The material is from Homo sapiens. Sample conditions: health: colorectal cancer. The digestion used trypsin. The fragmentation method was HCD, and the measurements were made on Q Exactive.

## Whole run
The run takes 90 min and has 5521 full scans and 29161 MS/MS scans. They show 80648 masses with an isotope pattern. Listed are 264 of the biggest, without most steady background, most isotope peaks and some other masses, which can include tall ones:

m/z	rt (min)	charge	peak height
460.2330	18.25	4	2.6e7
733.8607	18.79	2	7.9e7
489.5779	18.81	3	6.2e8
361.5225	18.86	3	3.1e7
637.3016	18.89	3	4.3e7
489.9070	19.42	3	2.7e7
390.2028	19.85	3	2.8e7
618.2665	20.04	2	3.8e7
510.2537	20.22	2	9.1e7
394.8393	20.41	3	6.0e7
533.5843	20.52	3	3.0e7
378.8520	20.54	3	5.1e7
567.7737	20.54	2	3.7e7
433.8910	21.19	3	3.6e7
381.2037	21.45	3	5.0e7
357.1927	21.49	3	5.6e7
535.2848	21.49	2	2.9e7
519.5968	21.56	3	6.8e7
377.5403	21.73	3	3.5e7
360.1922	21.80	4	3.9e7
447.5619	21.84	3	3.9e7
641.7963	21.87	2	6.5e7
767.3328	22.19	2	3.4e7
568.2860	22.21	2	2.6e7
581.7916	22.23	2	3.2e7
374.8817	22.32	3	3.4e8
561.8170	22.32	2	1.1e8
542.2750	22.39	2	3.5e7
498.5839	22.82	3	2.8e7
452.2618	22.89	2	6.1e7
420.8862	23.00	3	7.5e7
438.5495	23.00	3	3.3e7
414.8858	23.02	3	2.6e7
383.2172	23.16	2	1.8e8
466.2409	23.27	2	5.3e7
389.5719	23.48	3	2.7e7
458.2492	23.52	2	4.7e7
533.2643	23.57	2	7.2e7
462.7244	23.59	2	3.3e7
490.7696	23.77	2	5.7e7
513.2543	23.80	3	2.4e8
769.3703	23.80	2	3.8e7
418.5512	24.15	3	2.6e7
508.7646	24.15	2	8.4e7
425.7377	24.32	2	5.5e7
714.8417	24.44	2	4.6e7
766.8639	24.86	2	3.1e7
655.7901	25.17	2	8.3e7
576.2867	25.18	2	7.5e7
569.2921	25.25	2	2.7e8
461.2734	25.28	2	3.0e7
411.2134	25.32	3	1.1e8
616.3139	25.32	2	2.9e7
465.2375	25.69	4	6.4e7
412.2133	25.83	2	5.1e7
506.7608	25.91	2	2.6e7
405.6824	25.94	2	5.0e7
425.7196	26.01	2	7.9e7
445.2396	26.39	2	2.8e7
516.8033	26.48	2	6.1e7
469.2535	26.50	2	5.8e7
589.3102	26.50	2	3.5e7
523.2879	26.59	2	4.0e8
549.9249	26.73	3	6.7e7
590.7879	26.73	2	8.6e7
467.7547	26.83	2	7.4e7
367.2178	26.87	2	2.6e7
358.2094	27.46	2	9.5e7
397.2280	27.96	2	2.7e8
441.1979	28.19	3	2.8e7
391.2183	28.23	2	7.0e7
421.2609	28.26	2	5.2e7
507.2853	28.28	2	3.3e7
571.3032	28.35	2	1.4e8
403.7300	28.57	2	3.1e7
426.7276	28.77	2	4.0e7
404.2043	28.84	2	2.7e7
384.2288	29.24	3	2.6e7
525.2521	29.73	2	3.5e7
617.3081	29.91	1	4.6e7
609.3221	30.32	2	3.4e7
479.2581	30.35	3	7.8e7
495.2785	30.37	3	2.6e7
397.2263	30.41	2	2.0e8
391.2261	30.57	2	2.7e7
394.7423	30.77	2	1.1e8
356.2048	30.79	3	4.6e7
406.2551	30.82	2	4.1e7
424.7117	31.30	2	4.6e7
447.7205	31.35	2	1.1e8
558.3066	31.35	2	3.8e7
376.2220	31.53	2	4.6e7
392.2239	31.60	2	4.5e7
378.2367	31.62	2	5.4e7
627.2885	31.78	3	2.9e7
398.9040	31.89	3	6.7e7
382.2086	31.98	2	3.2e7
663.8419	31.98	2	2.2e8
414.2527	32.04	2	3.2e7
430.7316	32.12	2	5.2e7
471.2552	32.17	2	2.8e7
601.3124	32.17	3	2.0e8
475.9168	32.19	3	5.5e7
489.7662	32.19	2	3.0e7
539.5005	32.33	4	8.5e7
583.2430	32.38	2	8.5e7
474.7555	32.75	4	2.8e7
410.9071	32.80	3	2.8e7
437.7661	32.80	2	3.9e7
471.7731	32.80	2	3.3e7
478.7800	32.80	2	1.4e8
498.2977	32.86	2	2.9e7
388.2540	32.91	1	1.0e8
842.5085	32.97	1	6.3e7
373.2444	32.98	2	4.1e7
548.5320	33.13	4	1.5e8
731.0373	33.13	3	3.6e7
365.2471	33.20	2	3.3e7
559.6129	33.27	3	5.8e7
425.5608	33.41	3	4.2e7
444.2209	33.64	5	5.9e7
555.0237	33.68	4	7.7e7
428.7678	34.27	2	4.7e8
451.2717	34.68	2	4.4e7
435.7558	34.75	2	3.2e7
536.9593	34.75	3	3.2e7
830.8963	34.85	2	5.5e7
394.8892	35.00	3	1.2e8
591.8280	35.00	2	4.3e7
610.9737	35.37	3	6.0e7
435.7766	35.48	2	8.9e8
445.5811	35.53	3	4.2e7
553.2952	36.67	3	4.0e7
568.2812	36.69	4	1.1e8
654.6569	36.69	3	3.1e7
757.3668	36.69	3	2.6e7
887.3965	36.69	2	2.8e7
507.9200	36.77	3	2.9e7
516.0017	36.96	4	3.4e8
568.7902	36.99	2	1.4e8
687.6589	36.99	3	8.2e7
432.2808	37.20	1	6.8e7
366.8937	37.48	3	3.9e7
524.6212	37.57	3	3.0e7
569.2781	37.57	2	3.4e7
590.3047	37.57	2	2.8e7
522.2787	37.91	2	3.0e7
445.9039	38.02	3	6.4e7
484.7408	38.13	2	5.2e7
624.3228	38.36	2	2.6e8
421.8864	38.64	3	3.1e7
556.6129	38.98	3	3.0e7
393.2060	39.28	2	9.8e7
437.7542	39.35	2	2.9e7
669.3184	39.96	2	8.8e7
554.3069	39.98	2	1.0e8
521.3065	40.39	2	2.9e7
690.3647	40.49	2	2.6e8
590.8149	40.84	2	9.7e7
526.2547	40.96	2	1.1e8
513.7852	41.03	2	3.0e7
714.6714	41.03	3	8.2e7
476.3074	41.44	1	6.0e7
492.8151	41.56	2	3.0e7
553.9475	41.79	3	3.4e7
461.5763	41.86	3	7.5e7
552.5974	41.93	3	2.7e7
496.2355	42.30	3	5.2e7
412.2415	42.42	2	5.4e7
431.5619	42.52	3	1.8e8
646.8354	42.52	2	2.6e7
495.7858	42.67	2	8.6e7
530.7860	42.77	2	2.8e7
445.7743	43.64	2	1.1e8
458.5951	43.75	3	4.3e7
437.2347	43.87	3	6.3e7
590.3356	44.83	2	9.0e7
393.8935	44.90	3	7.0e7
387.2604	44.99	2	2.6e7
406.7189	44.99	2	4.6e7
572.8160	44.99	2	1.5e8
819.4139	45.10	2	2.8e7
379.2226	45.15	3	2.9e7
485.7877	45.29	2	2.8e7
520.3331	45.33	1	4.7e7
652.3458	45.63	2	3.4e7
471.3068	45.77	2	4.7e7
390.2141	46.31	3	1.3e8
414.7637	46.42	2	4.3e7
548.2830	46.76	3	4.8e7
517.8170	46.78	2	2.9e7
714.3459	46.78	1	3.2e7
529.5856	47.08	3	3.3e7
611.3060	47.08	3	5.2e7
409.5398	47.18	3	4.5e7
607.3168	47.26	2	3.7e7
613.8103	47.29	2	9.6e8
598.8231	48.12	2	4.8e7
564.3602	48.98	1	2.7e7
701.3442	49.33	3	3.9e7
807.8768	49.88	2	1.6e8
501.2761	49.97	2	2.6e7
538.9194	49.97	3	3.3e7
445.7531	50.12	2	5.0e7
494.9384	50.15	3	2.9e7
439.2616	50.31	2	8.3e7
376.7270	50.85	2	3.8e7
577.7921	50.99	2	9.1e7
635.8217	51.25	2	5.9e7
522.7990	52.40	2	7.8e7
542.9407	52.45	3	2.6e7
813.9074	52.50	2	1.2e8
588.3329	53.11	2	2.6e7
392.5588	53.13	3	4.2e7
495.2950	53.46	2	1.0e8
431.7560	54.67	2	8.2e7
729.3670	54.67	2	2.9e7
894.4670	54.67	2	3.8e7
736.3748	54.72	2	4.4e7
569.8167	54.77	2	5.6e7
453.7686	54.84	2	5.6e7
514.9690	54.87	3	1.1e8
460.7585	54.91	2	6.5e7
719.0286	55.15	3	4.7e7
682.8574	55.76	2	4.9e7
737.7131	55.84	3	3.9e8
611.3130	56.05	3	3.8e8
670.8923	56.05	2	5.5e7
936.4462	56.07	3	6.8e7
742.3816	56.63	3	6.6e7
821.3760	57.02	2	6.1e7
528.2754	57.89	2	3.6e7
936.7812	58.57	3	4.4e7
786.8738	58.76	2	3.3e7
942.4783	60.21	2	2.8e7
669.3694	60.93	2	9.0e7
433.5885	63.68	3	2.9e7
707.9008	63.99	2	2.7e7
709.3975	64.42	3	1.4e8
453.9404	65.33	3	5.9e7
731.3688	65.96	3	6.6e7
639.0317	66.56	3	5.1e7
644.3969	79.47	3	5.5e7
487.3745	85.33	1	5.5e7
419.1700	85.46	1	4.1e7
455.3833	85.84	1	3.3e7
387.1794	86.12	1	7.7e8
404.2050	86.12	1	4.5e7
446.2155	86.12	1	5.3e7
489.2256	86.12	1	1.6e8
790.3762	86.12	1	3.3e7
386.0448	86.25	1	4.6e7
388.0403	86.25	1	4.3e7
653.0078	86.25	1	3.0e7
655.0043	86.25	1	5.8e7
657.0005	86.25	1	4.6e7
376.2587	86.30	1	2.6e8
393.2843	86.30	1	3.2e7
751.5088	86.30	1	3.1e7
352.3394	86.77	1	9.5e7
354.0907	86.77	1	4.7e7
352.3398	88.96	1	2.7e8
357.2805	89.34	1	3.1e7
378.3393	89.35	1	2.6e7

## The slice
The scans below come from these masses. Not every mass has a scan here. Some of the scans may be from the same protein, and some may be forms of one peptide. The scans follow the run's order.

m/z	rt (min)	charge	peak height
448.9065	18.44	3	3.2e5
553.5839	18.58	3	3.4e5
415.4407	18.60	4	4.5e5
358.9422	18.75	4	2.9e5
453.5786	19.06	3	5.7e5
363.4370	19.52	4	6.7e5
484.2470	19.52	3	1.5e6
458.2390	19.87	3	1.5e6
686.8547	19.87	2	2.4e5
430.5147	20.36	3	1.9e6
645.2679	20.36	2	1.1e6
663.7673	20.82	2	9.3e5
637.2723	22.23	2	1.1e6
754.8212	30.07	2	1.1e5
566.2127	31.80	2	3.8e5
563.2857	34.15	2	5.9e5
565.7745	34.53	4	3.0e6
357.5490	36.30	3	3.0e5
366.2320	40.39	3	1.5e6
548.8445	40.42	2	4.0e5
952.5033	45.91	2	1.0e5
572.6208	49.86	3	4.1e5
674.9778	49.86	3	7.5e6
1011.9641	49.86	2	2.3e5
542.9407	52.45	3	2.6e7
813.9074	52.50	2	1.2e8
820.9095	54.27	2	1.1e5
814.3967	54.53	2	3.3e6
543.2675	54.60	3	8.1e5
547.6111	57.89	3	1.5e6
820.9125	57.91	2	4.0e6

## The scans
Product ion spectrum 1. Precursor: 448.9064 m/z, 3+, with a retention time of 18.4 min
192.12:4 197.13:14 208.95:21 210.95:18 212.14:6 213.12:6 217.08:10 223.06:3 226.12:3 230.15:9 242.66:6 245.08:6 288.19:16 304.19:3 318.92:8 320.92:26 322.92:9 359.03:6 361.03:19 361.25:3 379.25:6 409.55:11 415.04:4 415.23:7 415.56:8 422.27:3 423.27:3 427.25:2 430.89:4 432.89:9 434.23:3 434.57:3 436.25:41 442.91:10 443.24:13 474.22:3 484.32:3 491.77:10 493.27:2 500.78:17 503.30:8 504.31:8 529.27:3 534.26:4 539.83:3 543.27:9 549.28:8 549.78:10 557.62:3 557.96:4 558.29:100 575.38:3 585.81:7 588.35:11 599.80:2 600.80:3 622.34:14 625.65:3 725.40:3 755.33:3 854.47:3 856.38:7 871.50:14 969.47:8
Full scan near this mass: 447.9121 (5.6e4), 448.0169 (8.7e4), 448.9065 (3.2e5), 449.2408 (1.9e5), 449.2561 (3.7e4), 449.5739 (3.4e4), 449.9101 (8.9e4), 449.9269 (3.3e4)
Rank 1: TKDEPQRETLK [strong, 90%]
Source protein: CD9 antigen (CD9, P21926)
Fragment ions:
y3: 361.25
y7: 871.50
y7++: 436.25
y8++: 500.78
y9++: 558.29
y10++: 622.34
y10+++: 415.23
b2: 230.15
b4: 474.22
b9++: 543.27
b10++: 599.80
y7-NH3: 854.47
y7-H2O++: 427.25
y8-H2O++: 491.77
y9-H2O++: 549.28
y9-NH3++: 549.78
b2-H2O: 212.14
b2-NH3: 213.12
b9-H2O++: 534.26
p-H2O+++: 442.91
internal DE-CO: 217.08
internal PQ: 226.12
internal DE: 245.08
y10+++ M+1: 415.56
p-H2O+++ M+1: 443.24

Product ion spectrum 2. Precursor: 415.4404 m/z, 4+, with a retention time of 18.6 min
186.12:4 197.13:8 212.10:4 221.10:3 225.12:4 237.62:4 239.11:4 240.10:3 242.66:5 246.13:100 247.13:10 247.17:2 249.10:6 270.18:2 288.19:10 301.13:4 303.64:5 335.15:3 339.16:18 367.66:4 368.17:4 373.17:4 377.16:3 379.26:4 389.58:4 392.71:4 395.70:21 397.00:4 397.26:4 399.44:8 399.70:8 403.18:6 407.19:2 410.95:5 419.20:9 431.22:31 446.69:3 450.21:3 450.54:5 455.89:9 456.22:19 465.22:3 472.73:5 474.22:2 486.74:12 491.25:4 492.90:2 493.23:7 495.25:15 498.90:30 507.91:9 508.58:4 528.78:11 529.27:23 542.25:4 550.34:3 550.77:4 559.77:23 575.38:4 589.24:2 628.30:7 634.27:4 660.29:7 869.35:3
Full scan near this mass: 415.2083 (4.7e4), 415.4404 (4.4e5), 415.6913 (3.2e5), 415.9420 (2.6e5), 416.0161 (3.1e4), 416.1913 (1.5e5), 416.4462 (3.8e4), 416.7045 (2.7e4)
Rank 1: M(+15.99)QQHEQALADC(+57.02)RR [strong, 90%]
Source protein: E3 ubiquitin-protein ligase CHIP (STUB1, Q9UNE7)
Fragment ions:
y3: 491.25
y3++: 246.13
y4++: 303.64
y5++: 339.16
y6++: 395.70
y7++: 431.22
y8++: 495.25
y9++: 559.77
y10++: 628.30
y10+++: 419.20
b7: 869.35
y3-NH3: 474.22
y3-NH3++: 237.62
y5-NH3: 660.29
y8-NH3++: 486.74
y9-H2O++: 550.77
b2-CH4SO: 212.10
p-CH4SO++++: 399.44

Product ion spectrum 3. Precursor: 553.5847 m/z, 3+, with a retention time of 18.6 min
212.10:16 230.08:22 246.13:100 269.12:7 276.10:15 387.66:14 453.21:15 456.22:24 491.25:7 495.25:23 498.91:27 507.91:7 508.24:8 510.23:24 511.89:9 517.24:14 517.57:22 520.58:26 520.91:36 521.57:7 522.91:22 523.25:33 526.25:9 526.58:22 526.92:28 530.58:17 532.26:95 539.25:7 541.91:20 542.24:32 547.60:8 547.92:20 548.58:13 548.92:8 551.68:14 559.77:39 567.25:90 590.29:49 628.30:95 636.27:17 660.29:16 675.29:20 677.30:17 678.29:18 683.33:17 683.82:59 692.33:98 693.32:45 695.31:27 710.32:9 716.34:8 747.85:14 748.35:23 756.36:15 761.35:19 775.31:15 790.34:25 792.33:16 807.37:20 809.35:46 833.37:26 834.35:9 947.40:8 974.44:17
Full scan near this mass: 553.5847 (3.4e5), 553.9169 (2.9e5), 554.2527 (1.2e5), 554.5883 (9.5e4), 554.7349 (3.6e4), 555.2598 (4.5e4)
The same neutral mass as scan 2, in a different charge state and at about the same time. Shared peaks include that scan's y3, y3++, y8++, y9++ and y10++.
Rank 1: M(+15.99)QQHEQALADC(+57.02)RR [strong, 90%]
Source protein: E3 ubiquitin-protein ligase CHIP (STUB1, Q9UNE7)
Fragment ions:
y3: 491.25
y3++: 246.13
y8++: 495.25
y9++: 559.77
y10++: 628.30
y11++: 692.33
y12++: 756.36
b2: 276.10
y5-NH3: 660.29
y11-H2O++: 683.33
y11-NH3++: 683.82
y12-NH3++: 747.85
b2-CH4SO: 212.10
p-CH4SO+++: 532.26
y12-NH3++ M+1: 748.35

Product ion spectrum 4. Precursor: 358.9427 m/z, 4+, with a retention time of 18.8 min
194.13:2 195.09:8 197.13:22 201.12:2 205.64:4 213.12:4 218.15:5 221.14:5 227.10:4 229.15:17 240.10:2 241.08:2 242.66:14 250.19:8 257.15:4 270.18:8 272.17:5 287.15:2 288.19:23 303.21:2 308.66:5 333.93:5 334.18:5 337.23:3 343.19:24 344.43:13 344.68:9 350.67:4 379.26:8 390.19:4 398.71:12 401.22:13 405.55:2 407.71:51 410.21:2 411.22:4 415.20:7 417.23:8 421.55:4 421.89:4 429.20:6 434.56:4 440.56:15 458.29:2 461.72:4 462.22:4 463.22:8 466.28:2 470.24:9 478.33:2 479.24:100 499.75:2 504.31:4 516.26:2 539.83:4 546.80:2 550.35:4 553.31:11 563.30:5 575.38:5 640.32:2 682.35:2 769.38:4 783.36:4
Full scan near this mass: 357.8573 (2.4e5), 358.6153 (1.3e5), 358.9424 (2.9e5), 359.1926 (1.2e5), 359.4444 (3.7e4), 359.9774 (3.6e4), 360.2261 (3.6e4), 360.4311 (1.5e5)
Rank 1: IGHKVESESYRK [strong, 90%]
Source protein: Enolase-phosphatase E1 (ENOPH1, Q9UHY7)
Fragment ions:
y2: 303.21
y3: 466.28
y4: 553.31
y5: 682.35
y6: 769.38
y9++: 563.30
y10+++: 421.55
y11+++: 440.56
y10+++ M+1: 421.89

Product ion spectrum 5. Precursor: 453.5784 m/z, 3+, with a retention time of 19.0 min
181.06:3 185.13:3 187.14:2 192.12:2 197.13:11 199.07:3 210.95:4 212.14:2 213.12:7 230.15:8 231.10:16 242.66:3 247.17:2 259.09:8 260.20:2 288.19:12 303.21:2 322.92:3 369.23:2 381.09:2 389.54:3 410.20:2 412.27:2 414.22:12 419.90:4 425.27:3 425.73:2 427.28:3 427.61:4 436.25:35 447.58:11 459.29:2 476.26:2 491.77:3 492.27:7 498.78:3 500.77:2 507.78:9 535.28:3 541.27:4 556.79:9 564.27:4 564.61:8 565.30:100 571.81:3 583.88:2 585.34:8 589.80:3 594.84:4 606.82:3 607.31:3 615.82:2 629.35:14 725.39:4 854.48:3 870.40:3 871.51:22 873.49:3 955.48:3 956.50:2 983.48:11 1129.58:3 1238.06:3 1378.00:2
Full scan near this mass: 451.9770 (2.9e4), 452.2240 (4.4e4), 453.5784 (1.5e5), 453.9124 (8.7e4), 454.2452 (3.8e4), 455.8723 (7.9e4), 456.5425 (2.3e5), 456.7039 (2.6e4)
Compared with scan 1, this peptide measures about 14.02 Da heavier. Shared peaks include that scan's b2, y7 and y7++. Shifted by that mass, divided by the ion's charge: scan 1's b10++ to 606.82, y8++ to 507.78, y9++ to 565.30, y10++ to 629.35, y10+++ to 419.90.
Rank 1: TKDE(+14.02)PQRETLK [strong, 85%]; something else [very weak, 15%]
Source protein: CD9 antigen (CD9, P21926)
Fragment ions:
y2: 260.20
y7: 871.51
y7++: 436.25
y8++: 507.78
y9: 1129.58
y9++: 565.30
y10++: 629.35
y10+++: 419.90
b2: 230.15
b10++: 606.82
y7-NH3: 854.48
y8-H2O++: 498.78
y9-NH3++: 556.79
b2-H2O: 212.14
b2-NH3: 213.12
b9-H2O++: 541.27
p-H2O+++: 447.58
internal ET: 231.10
internal DE(+14.02): 259.09
b10++ M+1: 607.31

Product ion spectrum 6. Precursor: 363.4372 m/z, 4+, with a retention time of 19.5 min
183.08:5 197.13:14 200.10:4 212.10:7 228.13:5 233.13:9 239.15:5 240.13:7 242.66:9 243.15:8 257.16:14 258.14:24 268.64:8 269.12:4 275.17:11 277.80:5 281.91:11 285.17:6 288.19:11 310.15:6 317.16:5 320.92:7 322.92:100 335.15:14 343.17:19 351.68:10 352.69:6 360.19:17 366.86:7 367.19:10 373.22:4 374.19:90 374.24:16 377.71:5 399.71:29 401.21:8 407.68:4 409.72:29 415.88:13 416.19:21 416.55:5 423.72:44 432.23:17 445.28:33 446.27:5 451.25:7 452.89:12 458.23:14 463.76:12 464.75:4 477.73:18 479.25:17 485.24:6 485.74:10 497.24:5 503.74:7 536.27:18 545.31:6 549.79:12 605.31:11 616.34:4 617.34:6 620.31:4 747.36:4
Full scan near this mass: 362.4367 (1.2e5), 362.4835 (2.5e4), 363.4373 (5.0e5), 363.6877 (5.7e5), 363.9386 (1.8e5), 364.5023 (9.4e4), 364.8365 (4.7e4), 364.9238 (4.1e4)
Rank 1: GRQHGPNVC(+57.02)AVQK [very strong, 99%]
Source protein: Transforming growth factor-beta-induced protein ig-h3 (TGFBI, Q15582)
Fragment ions:
y2: 275.17
y3: 374.24
y4: 445.28
y5: 605.31
y6++: 352.69
b4: 479.25
b5: 536.27
b5++: 268.64
b6++: 317.16
b7: 747.36
b7++: 374.19
b8++: 423.72
b9++: 503.74
y2-H2O: 257.16
y2-NH3: 258.14
a4: 451.25
internal GPN: 269.12

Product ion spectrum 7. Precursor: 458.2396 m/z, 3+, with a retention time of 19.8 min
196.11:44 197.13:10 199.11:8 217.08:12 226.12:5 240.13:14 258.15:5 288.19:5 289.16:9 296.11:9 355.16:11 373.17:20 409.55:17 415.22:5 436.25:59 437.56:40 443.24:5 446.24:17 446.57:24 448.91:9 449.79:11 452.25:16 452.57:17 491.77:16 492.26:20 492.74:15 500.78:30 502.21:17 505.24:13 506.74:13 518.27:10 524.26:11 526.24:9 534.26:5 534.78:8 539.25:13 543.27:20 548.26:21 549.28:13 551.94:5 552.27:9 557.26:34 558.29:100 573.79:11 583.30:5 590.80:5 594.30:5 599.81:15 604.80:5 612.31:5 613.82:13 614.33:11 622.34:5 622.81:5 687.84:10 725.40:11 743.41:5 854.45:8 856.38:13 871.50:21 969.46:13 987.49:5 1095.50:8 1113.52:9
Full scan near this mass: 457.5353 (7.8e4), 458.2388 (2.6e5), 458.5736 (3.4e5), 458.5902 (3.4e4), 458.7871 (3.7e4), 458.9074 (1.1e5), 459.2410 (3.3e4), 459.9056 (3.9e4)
Relative to scan 1, this peptide measures about 28.00 Da heavier. Recurring here: scan 1's y7, y7++, y8++, y9++ and y10++. Moved by the same mass, divided by the ion's charge: that scan's b2 to 258.15, b4 to 502.21, b9++ to 557.26.
Rank 1: (+27.99)-TKDEPQRETLK [weak, 50%]; T(+27.99)KDEPQRETLK [very weak, 35%]
The fragments leave the site open.
Source protein: CD9 antigen (CD9, P21926)
Fragment ions (best match):
y7: 871.50
y7++: 436.25
y8++: 500.78
y9++: 558.29
y10++: 622.34
b2: 258.15
b3: 373.17
b4: 502.21
b8++: 506.74
b9: 1113.52
b9++: 557.26
y8-H2O++: 491.77
y8-NH3++: 492.26
y9-H2O++: 549.28
b2-H2O: 240.13
b3-H2O: 355.16
b9-H2O: 1095.50
b9-H2O++: 548.26
b10-H2O++: 604.80
internal PQ: 226.12
internal PQRET: 612.31
internal PQRETL: 725.40

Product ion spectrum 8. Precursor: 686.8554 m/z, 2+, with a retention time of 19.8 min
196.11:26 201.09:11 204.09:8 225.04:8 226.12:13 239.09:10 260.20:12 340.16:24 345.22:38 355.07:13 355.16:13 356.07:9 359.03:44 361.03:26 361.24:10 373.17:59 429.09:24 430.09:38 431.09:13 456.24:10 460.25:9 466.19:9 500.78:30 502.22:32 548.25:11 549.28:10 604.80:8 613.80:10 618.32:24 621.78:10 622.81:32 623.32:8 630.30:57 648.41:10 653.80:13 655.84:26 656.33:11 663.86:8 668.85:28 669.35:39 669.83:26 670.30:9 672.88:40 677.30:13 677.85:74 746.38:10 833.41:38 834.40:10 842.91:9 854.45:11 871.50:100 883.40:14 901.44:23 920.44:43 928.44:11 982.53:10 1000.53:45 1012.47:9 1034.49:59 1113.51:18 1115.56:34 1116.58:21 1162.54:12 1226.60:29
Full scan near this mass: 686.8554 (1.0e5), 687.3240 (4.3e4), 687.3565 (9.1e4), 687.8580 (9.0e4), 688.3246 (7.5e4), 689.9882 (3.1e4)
Relative to scan 1, this peptide measures about 28.00 Da heavier. Shared peaks include scan 1's y3, y7 and y8++. Moved by the same mass, divided by the ion's charge: scan 1's b4 to 502.22, b10++ to 613.80.
Rank 1: (+27.99)-TKDEPQRETLK [weak, 50%]; T(+27.99)KDEPQRETLK [very weak, 35%]; something else [very weak, 15%]
The fragments leave the site open.
Source protein: CD9 antigen (CD9, P21926)
Fragment ions (best match):
y2: 260.20
y3: 361.24
y7: 871.50
y8: 1000.53
y8++: 500.78
y9: 1115.56
b3: 373.17
b4: 502.22
b8: 1012.47
b9: 1113.51
b10: 1226.60
b10++: 613.80
y8-H2O: 982.53
y9-H2O++: 549.28
b3-H2O: 355.16
b9-H2O++: 548.25
b10-H2O++: 604.80
p-H2O++: 677.85

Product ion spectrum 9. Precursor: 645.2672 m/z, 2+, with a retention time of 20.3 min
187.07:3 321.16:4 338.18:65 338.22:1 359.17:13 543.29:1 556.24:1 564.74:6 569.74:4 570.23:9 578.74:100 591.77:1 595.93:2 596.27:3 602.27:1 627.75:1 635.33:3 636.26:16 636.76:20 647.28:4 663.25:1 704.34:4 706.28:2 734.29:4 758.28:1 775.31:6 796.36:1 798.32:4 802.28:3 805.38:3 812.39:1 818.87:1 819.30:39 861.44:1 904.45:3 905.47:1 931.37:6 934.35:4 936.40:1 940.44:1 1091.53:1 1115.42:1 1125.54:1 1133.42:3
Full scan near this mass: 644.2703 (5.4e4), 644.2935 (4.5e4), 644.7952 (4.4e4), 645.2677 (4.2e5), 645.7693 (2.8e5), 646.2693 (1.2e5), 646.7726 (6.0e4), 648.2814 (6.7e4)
Rank 1: RSDGSC(+57.02)AW(+31.99)YR [strong, 90%]
Source protein: Metalloproteinase inhibitor 2 (TIMP2, P16035)
Fragment ions:
y2: 338.18
y7: 931.37
y9: 1133.42
b3: 359.17
b6: 663.25
b7: 734.29
b9: 1115.42
y2-NH3: 321.16
b8-H2O: 934.35
p-H2O++: 636.26
p-NH3++: 636.76

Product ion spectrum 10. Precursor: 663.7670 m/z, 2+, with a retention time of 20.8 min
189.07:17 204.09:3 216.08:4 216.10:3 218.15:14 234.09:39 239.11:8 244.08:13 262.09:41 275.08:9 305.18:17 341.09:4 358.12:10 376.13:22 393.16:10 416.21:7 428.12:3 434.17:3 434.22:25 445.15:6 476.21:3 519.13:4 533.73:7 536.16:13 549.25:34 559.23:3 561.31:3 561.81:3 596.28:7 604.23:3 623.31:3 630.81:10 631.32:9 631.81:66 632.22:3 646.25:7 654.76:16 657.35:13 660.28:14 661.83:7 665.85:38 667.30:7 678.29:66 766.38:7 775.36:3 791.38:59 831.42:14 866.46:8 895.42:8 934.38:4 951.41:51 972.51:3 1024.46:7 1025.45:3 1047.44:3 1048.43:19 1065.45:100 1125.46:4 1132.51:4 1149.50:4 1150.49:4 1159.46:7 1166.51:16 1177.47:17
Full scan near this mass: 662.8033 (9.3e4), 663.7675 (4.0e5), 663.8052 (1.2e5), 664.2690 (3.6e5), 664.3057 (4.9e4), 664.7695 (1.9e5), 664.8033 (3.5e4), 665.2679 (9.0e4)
Rank 1: C(+57.02)TNC(+57.02)LEDESAK [very strong, 99%]
Source protein: Claudin-4 (CLDN4, O14493)
Fragment ions:
y2: 218.15
y3: 305.18
y4: 434.22
y5: 549.25
y6: 678.29
y7: 791.38
y8: 951.41
y8++: 476.21
y9: 1065.45
y10: 1166.51
b2: 262.09
b3: 376.13
b4: 536.16
y4-H2O: 416.21
y6-H2O: 660.28
y8-NH3: 934.38
y9-H2O: 1047.44
y9-NH3: 1048.43
b2-H2O: 244.08
b3-H2O: 358.12
b4-NH3: 519.13
b5-NH3: 632.22
a2: 234.09
internal TN: 216.10
internal NC(+57.02): 275.08
Further peaks fit a co-eluting peptide: GDKEEVAYEER, charge 2, m/z 662.80; its peaks: y5 667.30, y6 766.38, y7 895.42, y8 1024.46, b10 1150.49

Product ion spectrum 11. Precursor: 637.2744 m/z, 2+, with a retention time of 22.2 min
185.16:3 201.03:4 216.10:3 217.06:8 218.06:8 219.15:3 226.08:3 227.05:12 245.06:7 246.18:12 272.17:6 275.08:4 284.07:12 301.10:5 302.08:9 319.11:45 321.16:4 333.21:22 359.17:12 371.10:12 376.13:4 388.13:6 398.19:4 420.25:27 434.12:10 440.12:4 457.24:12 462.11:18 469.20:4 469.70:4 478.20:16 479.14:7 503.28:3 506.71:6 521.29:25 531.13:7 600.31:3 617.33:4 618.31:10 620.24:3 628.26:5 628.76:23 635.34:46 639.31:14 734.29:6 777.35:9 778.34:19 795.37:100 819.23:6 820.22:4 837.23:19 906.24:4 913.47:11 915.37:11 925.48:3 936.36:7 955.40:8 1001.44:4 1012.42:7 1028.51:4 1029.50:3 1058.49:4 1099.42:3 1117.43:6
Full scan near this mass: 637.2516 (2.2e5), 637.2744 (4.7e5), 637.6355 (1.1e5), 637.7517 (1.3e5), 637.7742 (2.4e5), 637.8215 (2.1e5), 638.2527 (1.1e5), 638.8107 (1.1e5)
Rank 1: RSDGSC(+57.02)AW(+15.99)YR [weak, 40%]; something else [weak, 60%]
Source protein: Metalloproteinase inhibitor 2 (TIMP2, P16035), if the peptide is right
Fragment ions:
y7: 915.37
y9: 1117.43
b3: 359.17
b7: 734.29
b8: 936.36
b9: 1099.42
y2-NH3: 321.16
p-H2O++: 628.26
p-NH3++: 628.76

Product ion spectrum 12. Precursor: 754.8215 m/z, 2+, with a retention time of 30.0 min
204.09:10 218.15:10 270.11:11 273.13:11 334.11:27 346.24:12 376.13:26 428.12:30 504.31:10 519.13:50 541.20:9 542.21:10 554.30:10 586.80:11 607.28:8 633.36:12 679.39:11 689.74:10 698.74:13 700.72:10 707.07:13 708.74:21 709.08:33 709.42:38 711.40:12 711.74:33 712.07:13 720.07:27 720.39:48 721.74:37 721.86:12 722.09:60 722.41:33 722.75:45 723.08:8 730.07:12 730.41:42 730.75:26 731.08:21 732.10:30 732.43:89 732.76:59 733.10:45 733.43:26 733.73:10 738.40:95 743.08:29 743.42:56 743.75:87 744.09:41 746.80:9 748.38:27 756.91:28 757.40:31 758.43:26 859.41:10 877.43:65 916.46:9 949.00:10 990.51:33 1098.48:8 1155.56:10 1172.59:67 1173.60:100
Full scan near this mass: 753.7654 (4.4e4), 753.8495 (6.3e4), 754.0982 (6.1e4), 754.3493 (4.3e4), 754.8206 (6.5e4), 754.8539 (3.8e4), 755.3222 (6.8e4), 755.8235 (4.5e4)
Rank 1: C(+39.99)TNC(+57.02)LEDESAKAK [weak, 40%]; something else [weak, 60%]
Source protein: Claudin-4 (CLDN4, O14493), if the peptide is right
Fragment ions:
y2: 218.15
y3: 346.24
y5: 504.31
y6: 633.36
y7: 748.38
y8: 877.43
y9: 990.51
b4: 519.13
y8-H2O: 859.41

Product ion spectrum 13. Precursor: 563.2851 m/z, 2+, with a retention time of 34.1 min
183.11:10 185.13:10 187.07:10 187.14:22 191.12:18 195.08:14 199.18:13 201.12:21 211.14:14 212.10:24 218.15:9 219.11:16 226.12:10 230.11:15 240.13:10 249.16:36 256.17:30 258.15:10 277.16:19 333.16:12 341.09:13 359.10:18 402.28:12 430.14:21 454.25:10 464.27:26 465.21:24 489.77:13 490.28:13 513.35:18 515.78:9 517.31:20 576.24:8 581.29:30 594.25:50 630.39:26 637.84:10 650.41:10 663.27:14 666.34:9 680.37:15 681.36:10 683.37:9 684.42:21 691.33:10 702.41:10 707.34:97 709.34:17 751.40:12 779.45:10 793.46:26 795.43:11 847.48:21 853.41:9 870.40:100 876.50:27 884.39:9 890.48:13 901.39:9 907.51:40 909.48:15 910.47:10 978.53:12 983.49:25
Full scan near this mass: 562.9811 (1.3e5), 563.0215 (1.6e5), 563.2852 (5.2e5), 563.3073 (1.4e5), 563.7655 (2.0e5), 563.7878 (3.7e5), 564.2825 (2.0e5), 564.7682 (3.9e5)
Rank 1: AALYLEC(+57.02)SAK [very strong, 99%]
Source protein: Rho-related GTP-binding protein RhoF (RHOF, Q9HBH0)
Fragment ions:
y2: 218.15
y4: 465.21
y5: 594.25
y6: 707.34
y7: 870.40
y8: 983.49
b3: 256.17
y2-NH3: 201.12
y5-H2O: 576.24

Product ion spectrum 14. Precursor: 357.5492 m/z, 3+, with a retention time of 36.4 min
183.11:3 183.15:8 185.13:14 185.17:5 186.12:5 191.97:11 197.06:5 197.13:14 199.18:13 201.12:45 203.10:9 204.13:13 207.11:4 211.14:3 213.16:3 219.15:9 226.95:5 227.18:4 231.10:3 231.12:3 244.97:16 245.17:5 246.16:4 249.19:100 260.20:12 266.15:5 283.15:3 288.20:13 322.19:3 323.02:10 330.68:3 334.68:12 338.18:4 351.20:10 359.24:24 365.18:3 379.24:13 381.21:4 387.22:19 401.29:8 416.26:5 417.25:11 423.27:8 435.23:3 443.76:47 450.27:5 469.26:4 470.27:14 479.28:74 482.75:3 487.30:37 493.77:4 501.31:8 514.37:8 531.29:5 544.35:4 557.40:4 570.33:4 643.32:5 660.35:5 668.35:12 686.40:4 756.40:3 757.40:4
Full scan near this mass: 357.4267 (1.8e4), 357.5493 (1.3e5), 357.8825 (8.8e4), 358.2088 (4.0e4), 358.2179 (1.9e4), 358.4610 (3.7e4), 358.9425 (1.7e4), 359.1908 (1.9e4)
Rank 1: IALLEEARR [very strong, 99%]
Source protein: Ezrin (EZR, P15311)
Fragment ions:
y4++: 266.15
y5: 660.35
y5++: 330.68
y6++: 387.22
y7++: 443.76
y8++: 479.28
b2: 185.13
y5-NH3: 643.32
y6-NH3: 756.40
y8-H2O++: 470.27

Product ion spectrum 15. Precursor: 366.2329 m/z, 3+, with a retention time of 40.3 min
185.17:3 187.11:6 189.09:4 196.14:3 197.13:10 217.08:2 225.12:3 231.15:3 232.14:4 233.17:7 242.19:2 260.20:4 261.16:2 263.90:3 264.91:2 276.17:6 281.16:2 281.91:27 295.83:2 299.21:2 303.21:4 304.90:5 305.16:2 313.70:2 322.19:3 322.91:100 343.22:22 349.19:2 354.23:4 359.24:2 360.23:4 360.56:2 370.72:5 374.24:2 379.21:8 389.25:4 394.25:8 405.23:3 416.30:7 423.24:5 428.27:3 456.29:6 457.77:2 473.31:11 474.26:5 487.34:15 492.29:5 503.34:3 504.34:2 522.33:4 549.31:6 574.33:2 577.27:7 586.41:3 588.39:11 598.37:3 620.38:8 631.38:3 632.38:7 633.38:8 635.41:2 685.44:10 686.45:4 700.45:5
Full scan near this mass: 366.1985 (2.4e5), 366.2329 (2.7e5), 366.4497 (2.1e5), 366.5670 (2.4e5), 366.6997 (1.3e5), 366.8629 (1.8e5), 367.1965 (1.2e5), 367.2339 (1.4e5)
Rank 1: QLGLPTALKR [very strong, 99%]
Source protein: mRNA turnover protein 4 homolog (MRTO4, Q9UKD2)
Fragment ions:
y2: 303.21
y3: 416.30
y4: 487.34
y5: 588.39
y6: 685.44
y6++: 343.22
y8++: 428.27
b2-NH3: 225.12
b3-H2O: 281.16
b4-H2O: 394.25
p-H2O+++: 360.23
p-NH3+++: 360.56

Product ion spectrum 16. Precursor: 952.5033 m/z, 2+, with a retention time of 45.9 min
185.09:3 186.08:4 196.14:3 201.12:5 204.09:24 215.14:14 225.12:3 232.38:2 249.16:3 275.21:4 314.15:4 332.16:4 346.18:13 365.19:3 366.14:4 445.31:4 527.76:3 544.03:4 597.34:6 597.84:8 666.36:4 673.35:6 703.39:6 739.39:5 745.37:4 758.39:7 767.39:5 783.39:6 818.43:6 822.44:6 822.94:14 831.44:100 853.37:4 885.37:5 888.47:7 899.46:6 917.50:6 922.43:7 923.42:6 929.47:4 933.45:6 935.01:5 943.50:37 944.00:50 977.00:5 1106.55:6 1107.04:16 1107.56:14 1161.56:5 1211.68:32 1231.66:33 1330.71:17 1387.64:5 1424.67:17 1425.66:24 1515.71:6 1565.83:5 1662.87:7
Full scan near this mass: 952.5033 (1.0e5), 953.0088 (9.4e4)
Rank 1: ELPSFVGEKVDEEGLKK [very strong, 99%]
Source protein: Protein S100-A2 (S100A2, P29034)
Fragment ions:
y2: 275.21
y4: 445.31
y6: 703.39
y7: 818.43
y8: 917.50
y11: 1231.66
y12: 1330.71
y13++: 739.39
y15++: 831.44
b6: 673.35
y15-H2O++: 822.44
y15-NH3++: 822.94
b2-H2O: 225.12
a2: 215.14
p-H2O++: 943.50
p-NH3++: 944.00
internal PS: 185.09
internal PSF-H2O: 314.15
internal PSF: 332.16

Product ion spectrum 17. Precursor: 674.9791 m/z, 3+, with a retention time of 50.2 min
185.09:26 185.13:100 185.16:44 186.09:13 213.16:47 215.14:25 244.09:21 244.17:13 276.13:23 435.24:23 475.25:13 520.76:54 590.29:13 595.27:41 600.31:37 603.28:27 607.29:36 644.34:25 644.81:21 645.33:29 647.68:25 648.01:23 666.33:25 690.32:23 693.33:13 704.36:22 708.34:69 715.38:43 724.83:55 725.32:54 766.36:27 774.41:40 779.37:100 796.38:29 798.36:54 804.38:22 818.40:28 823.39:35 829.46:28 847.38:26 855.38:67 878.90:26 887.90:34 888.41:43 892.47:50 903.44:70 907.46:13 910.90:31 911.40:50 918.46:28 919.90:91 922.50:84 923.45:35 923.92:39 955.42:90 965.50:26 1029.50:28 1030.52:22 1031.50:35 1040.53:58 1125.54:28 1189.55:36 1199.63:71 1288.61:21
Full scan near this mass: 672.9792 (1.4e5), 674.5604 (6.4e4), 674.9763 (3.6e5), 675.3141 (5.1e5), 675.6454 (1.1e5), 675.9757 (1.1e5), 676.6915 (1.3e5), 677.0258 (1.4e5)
Rank 1: LAENFC(+57.02)VC(+57.02)HLATGDM(+15.99)LR [very strong, 99%]
Source protein: Adenylate kinase 2, mitochondrial (AK2, P54819)
Fragment ions:
y3: 435.24
y5: 607.29
y6: 708.34
y7: 779.37
y8: 892.47
y9: 1029.50
y10: 1189.55
y10++: 595.27
y11: 1288.61
y11++: 644.81
y12++: 724.83
y13++: 798.36
y14++: 855.38
y15++: 919.90
y16++: 955.42
b2: 185.13
y6-CH4SO: 644.34
y6-H2O: 690.32
y7-CH4SO: 715.38
y10-CH4SO: 1125.54
y13-CH4SO++: 766.36
y14-CH4SO++: 823.39
y15-CH4SO++: 887.90
y15-H2O++: 910.90
y15-NH3++: 911.40
internal EN: 244.09
y15-CH4SO++ M+1: 888.41

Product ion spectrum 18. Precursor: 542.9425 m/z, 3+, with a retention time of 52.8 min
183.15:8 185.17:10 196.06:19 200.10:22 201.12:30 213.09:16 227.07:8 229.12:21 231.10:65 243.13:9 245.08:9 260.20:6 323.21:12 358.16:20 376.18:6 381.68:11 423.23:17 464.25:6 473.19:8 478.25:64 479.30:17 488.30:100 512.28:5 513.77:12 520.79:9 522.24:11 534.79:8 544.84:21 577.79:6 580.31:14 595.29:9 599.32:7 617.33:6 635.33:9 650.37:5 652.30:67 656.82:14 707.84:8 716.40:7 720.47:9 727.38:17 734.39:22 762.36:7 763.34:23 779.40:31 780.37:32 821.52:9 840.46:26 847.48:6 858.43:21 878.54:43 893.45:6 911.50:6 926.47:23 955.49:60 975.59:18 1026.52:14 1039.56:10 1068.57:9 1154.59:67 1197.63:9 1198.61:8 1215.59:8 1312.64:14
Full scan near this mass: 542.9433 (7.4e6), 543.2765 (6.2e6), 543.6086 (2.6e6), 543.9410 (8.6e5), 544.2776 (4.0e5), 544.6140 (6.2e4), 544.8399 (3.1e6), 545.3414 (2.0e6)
Rank 1: GAAPPKQEFLDIEDP [strong, 90%]
Source protein: Metalloproteinase inhibitor 2 (TIMP2, P16035)
Fragment ions:
y2: 231.10
b3: 200.10
b7: 650.37
b8: 779.40
b9: 926.47
b10: 1039.56
b11: 1154.59
b11++: 577.79
y2-H2O: 213.09
y10-H2O: 1215.59
y11-H2O: 1312.64
y11-H2O++: 656.82
internal PPK: 323.21
internal DIE: 358.16
internal DIED: 473.19
internal PPKQE: 580.31
internal PPKQEF: 727.38

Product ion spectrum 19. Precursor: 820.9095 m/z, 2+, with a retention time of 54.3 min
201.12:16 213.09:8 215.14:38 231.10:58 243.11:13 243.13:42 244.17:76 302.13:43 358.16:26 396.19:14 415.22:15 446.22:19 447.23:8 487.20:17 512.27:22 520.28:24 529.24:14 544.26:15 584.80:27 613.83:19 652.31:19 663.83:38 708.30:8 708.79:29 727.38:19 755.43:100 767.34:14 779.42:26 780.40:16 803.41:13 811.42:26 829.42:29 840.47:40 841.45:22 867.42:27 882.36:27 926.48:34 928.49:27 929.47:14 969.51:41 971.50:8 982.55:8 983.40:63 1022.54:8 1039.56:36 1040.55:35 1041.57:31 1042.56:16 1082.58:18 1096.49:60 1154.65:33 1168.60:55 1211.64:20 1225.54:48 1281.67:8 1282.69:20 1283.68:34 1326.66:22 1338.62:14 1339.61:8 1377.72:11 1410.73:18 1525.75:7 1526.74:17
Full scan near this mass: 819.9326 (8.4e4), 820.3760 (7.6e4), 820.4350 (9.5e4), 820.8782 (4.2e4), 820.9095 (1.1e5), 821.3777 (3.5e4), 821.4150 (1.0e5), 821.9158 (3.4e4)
Rank 1: unknown

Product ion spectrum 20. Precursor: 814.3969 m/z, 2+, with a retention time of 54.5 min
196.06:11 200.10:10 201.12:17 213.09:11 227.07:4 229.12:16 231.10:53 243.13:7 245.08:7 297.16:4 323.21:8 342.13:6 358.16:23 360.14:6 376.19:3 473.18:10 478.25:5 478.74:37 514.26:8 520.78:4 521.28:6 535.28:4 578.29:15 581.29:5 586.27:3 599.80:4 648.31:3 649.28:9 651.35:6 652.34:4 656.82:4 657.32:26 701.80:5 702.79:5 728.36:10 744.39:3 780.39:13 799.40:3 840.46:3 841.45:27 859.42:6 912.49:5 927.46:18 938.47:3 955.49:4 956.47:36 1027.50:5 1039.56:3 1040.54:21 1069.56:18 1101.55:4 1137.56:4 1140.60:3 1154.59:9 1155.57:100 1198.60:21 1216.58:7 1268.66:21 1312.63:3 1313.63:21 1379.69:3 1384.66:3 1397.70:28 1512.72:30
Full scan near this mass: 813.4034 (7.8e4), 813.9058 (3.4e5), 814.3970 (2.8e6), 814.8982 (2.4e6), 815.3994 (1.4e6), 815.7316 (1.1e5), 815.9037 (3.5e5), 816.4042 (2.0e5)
Against scan 18, the neutral mass is about 0.97 Da heavier. Shared peaks include that scan's b3 and y2. Moved by the same mass: scan 18's b7 to 651.35, b8 to 780.39, b9 to 927.46, b10 to 1040.54, b11 to 1155.57.
Rank 1: GAAPPKQ(+0.98)EFLDIEDP [very strong, 98%]
Source protein: Metalloproteinase inhibitor 2 (TIMP2, P16035)
Fragment ions:
y2: 231.10
y3: 360.14
b3: 200.10
b4: 297.16
b7: 651.35
b8: 780.39
b9: 927.46
b10: 1040.54
b10++: 520.78
b11: 1155.57
b11++: 578.29
b12: 1268.66
b13: 1397.70
b14: 1512.72
y2-H2O: 213.09
y3-H2O: 342.13
y10-H2O: 1216.58
y11-H2O: 1313.63
y11-H2O++: 657.32
b11-H2O: 1137.56
b13-H2O: 1379.69
internal LD-CO: 201.12
internal ED-H2O: 227.07
internal LD: 229.12
internal IE: 243.13
internal ED: 245.08
internal PPK: 323.21
internal DIE: 358.16
internal FLD: 376.19
internal DIED: 473.18
internal PPKQ(+0.98)E: 581.29
internal PPKQ(+0.98)EF: 728.36
internal PKQ(+0.98)EFL: 744.39

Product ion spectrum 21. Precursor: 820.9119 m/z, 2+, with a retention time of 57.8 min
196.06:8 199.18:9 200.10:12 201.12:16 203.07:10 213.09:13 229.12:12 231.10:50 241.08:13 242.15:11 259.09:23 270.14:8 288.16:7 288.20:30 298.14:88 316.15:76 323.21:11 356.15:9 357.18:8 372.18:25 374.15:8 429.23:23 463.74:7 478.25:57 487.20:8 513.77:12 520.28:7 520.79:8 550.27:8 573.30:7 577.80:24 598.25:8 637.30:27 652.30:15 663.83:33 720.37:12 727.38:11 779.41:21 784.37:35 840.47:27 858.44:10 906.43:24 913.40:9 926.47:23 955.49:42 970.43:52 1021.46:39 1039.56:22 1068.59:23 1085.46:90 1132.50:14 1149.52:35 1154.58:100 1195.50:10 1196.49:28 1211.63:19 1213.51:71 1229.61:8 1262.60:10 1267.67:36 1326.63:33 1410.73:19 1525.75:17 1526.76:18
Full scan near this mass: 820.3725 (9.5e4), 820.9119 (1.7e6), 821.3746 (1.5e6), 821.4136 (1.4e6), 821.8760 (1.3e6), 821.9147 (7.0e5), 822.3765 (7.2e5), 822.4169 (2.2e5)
Compared with scan 18, the neutral mass is about 14.00 Da heavier. The peaks in common include that scan's b3, b8, b9, b10, b11, b11++ and y2.
Rank 1: GAAPPKQEFLDIE(+14.02)DP [strong, 90%]
Source protein: Metalloproteinase inhibitor 2 (TIMP2, P16035)
Fragment ions:
y2: 231.10
y3: 374.15
b3: 200.10
b8: 779.41
b9: 926.47
b9++: 463.74
b10: 1039.56
b10++: 520.28
b11: 1154.58
b11++: 577.80
b12: 1267.67
b13: 1410.73
b14: 1525.75
y2-H2O: 213.09
y3-H2O: 356.15
y10-H2O: 1229.61
y11-H2O++: 663.83
internal PPK: 323.21
internal DIE(+14.02): 372.18
internal DIE(+14.02)D: 487.20
internal PPKQEF: 727.38
b10++ M+1: 520.79
b14 M+1: 1526.76

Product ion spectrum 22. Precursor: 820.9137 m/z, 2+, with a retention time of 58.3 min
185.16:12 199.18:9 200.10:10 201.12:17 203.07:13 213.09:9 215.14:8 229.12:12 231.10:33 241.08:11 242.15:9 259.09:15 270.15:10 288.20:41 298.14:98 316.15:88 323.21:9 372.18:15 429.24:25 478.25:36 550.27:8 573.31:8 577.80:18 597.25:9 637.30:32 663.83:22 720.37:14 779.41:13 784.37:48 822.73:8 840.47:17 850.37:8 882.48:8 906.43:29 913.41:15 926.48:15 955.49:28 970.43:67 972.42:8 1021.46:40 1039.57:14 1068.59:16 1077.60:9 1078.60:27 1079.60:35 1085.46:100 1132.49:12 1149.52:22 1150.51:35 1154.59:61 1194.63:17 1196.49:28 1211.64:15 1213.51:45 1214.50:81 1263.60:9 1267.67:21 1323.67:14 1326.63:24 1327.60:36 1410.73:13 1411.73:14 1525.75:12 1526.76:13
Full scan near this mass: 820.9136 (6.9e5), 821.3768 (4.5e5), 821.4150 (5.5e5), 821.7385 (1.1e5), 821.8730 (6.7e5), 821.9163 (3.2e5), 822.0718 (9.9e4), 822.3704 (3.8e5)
The same precursor as scan 21. The peaks in common include scan 21's b9, b10, b11, b11++, b12, b13, b14 and y2.
Rank 1: GAAPPKQEFLDIE(+14.02)DP [strong, 90%]
Source protein: Metalloproteinase inhibitor 2 (TIMP2, P16035)
Fragment ions:
y2: 231.10
b3: 200.10
b8: 779.41
b9: 926.48
b10: 1039.57
b11: 1154.59
b11++: 577.80
b12: 1267.67
b13: 1410.73
b14: 1525.75
y2-H2O: 213.09
y11-H2O++: 663.83
b13 M+1: 1411.73
b14 M+1: 1526.76

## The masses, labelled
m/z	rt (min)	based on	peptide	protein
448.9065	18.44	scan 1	TKDEPQRETLK	CD9
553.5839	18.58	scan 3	M(+15.99)QQHEQALADC(+57.02)RR	STUB1
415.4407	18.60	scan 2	M(+15.99)QQHEQALADC(+57.02)RR	STUB1
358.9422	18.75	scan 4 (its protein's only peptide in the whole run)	IGHKVESESYRK	ENOPH1 (rests on one peptide)
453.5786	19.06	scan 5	TKDE(+14.02)PQRETLK	CD9
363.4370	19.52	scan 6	GRQHGPNVC(+57.02)AVQK	TGFBI
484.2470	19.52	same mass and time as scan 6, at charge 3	GRQHGPNVC(+57.02)AVQK	TGFBI
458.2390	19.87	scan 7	(+27.99)-TKDEPQRETLK (site uncertain)	CD9
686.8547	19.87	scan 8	(+27.99)-TKDEPQRETLK (site uncertain)	CD9
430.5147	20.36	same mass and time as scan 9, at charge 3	RSDGSC(+57.02)AW(+31.99)YR	TIMP2
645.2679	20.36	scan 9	RSDGSC(+57.02)AW(+31.99)YR	TIMP2
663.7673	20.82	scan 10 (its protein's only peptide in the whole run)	C(+57.02)TNC(+57.02)LEDESAK	CLDN4 (rests on one peptide)
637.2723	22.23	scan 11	RSDGSC(+57.02)AW(+15.99)YR (only a guess)	TIMP2, if the peptide is right
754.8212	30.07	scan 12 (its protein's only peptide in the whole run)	C(+39.99)TNC(+57.02)LEDESAKAK (only a guess)	CLDN4, if the peptide is right (rests on one peptide)
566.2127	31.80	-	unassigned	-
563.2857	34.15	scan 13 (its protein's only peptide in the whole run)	AALYLEC(+57.02)SAK	RHOF (rests on one peptide)
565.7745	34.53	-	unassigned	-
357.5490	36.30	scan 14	IALLEEARR	EZR
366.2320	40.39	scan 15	QLGLPTALKR	MRTO4
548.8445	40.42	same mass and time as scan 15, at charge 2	QLGLPTALKR	MRTO4
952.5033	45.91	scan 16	ELPSFVGEKVDEEGLKK	S100A2
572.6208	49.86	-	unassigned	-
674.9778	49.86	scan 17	LAENFC(+57.02)VC(+57.02)HLATGDM(+15.99)LR	AK2
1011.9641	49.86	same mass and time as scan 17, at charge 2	LAENFC(+57.02)VC(+57.02)HLATGDM(+15.99)LR	AK2
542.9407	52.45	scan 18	GAAPPKQEFLDIEDP	TIMP2
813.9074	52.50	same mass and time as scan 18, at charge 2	GAAPPKQEFLDIEDP	TIMP2
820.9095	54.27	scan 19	unassigned	-
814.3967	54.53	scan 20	GAAPPKQ(+0.98)EFLDIEDP	TIMP2
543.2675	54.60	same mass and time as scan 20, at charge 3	GAAPPKQ(+0.98)EFLDIEDP	TIMP2
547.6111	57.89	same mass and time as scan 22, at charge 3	GAAPPKQEFLDIE(+14.02)DP	TIMP2
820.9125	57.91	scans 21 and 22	GAAPPKQEFLDIE(+14.02)DP	TIMP2

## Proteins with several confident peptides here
- Scans 9, 18, 20, 21 and 22: 2 peptides of Metalloproteinase inhibitor 2 (TIMP2, P16035). These scans cover residues 196-220 of its 220 residues. Scan 11 may belong here too.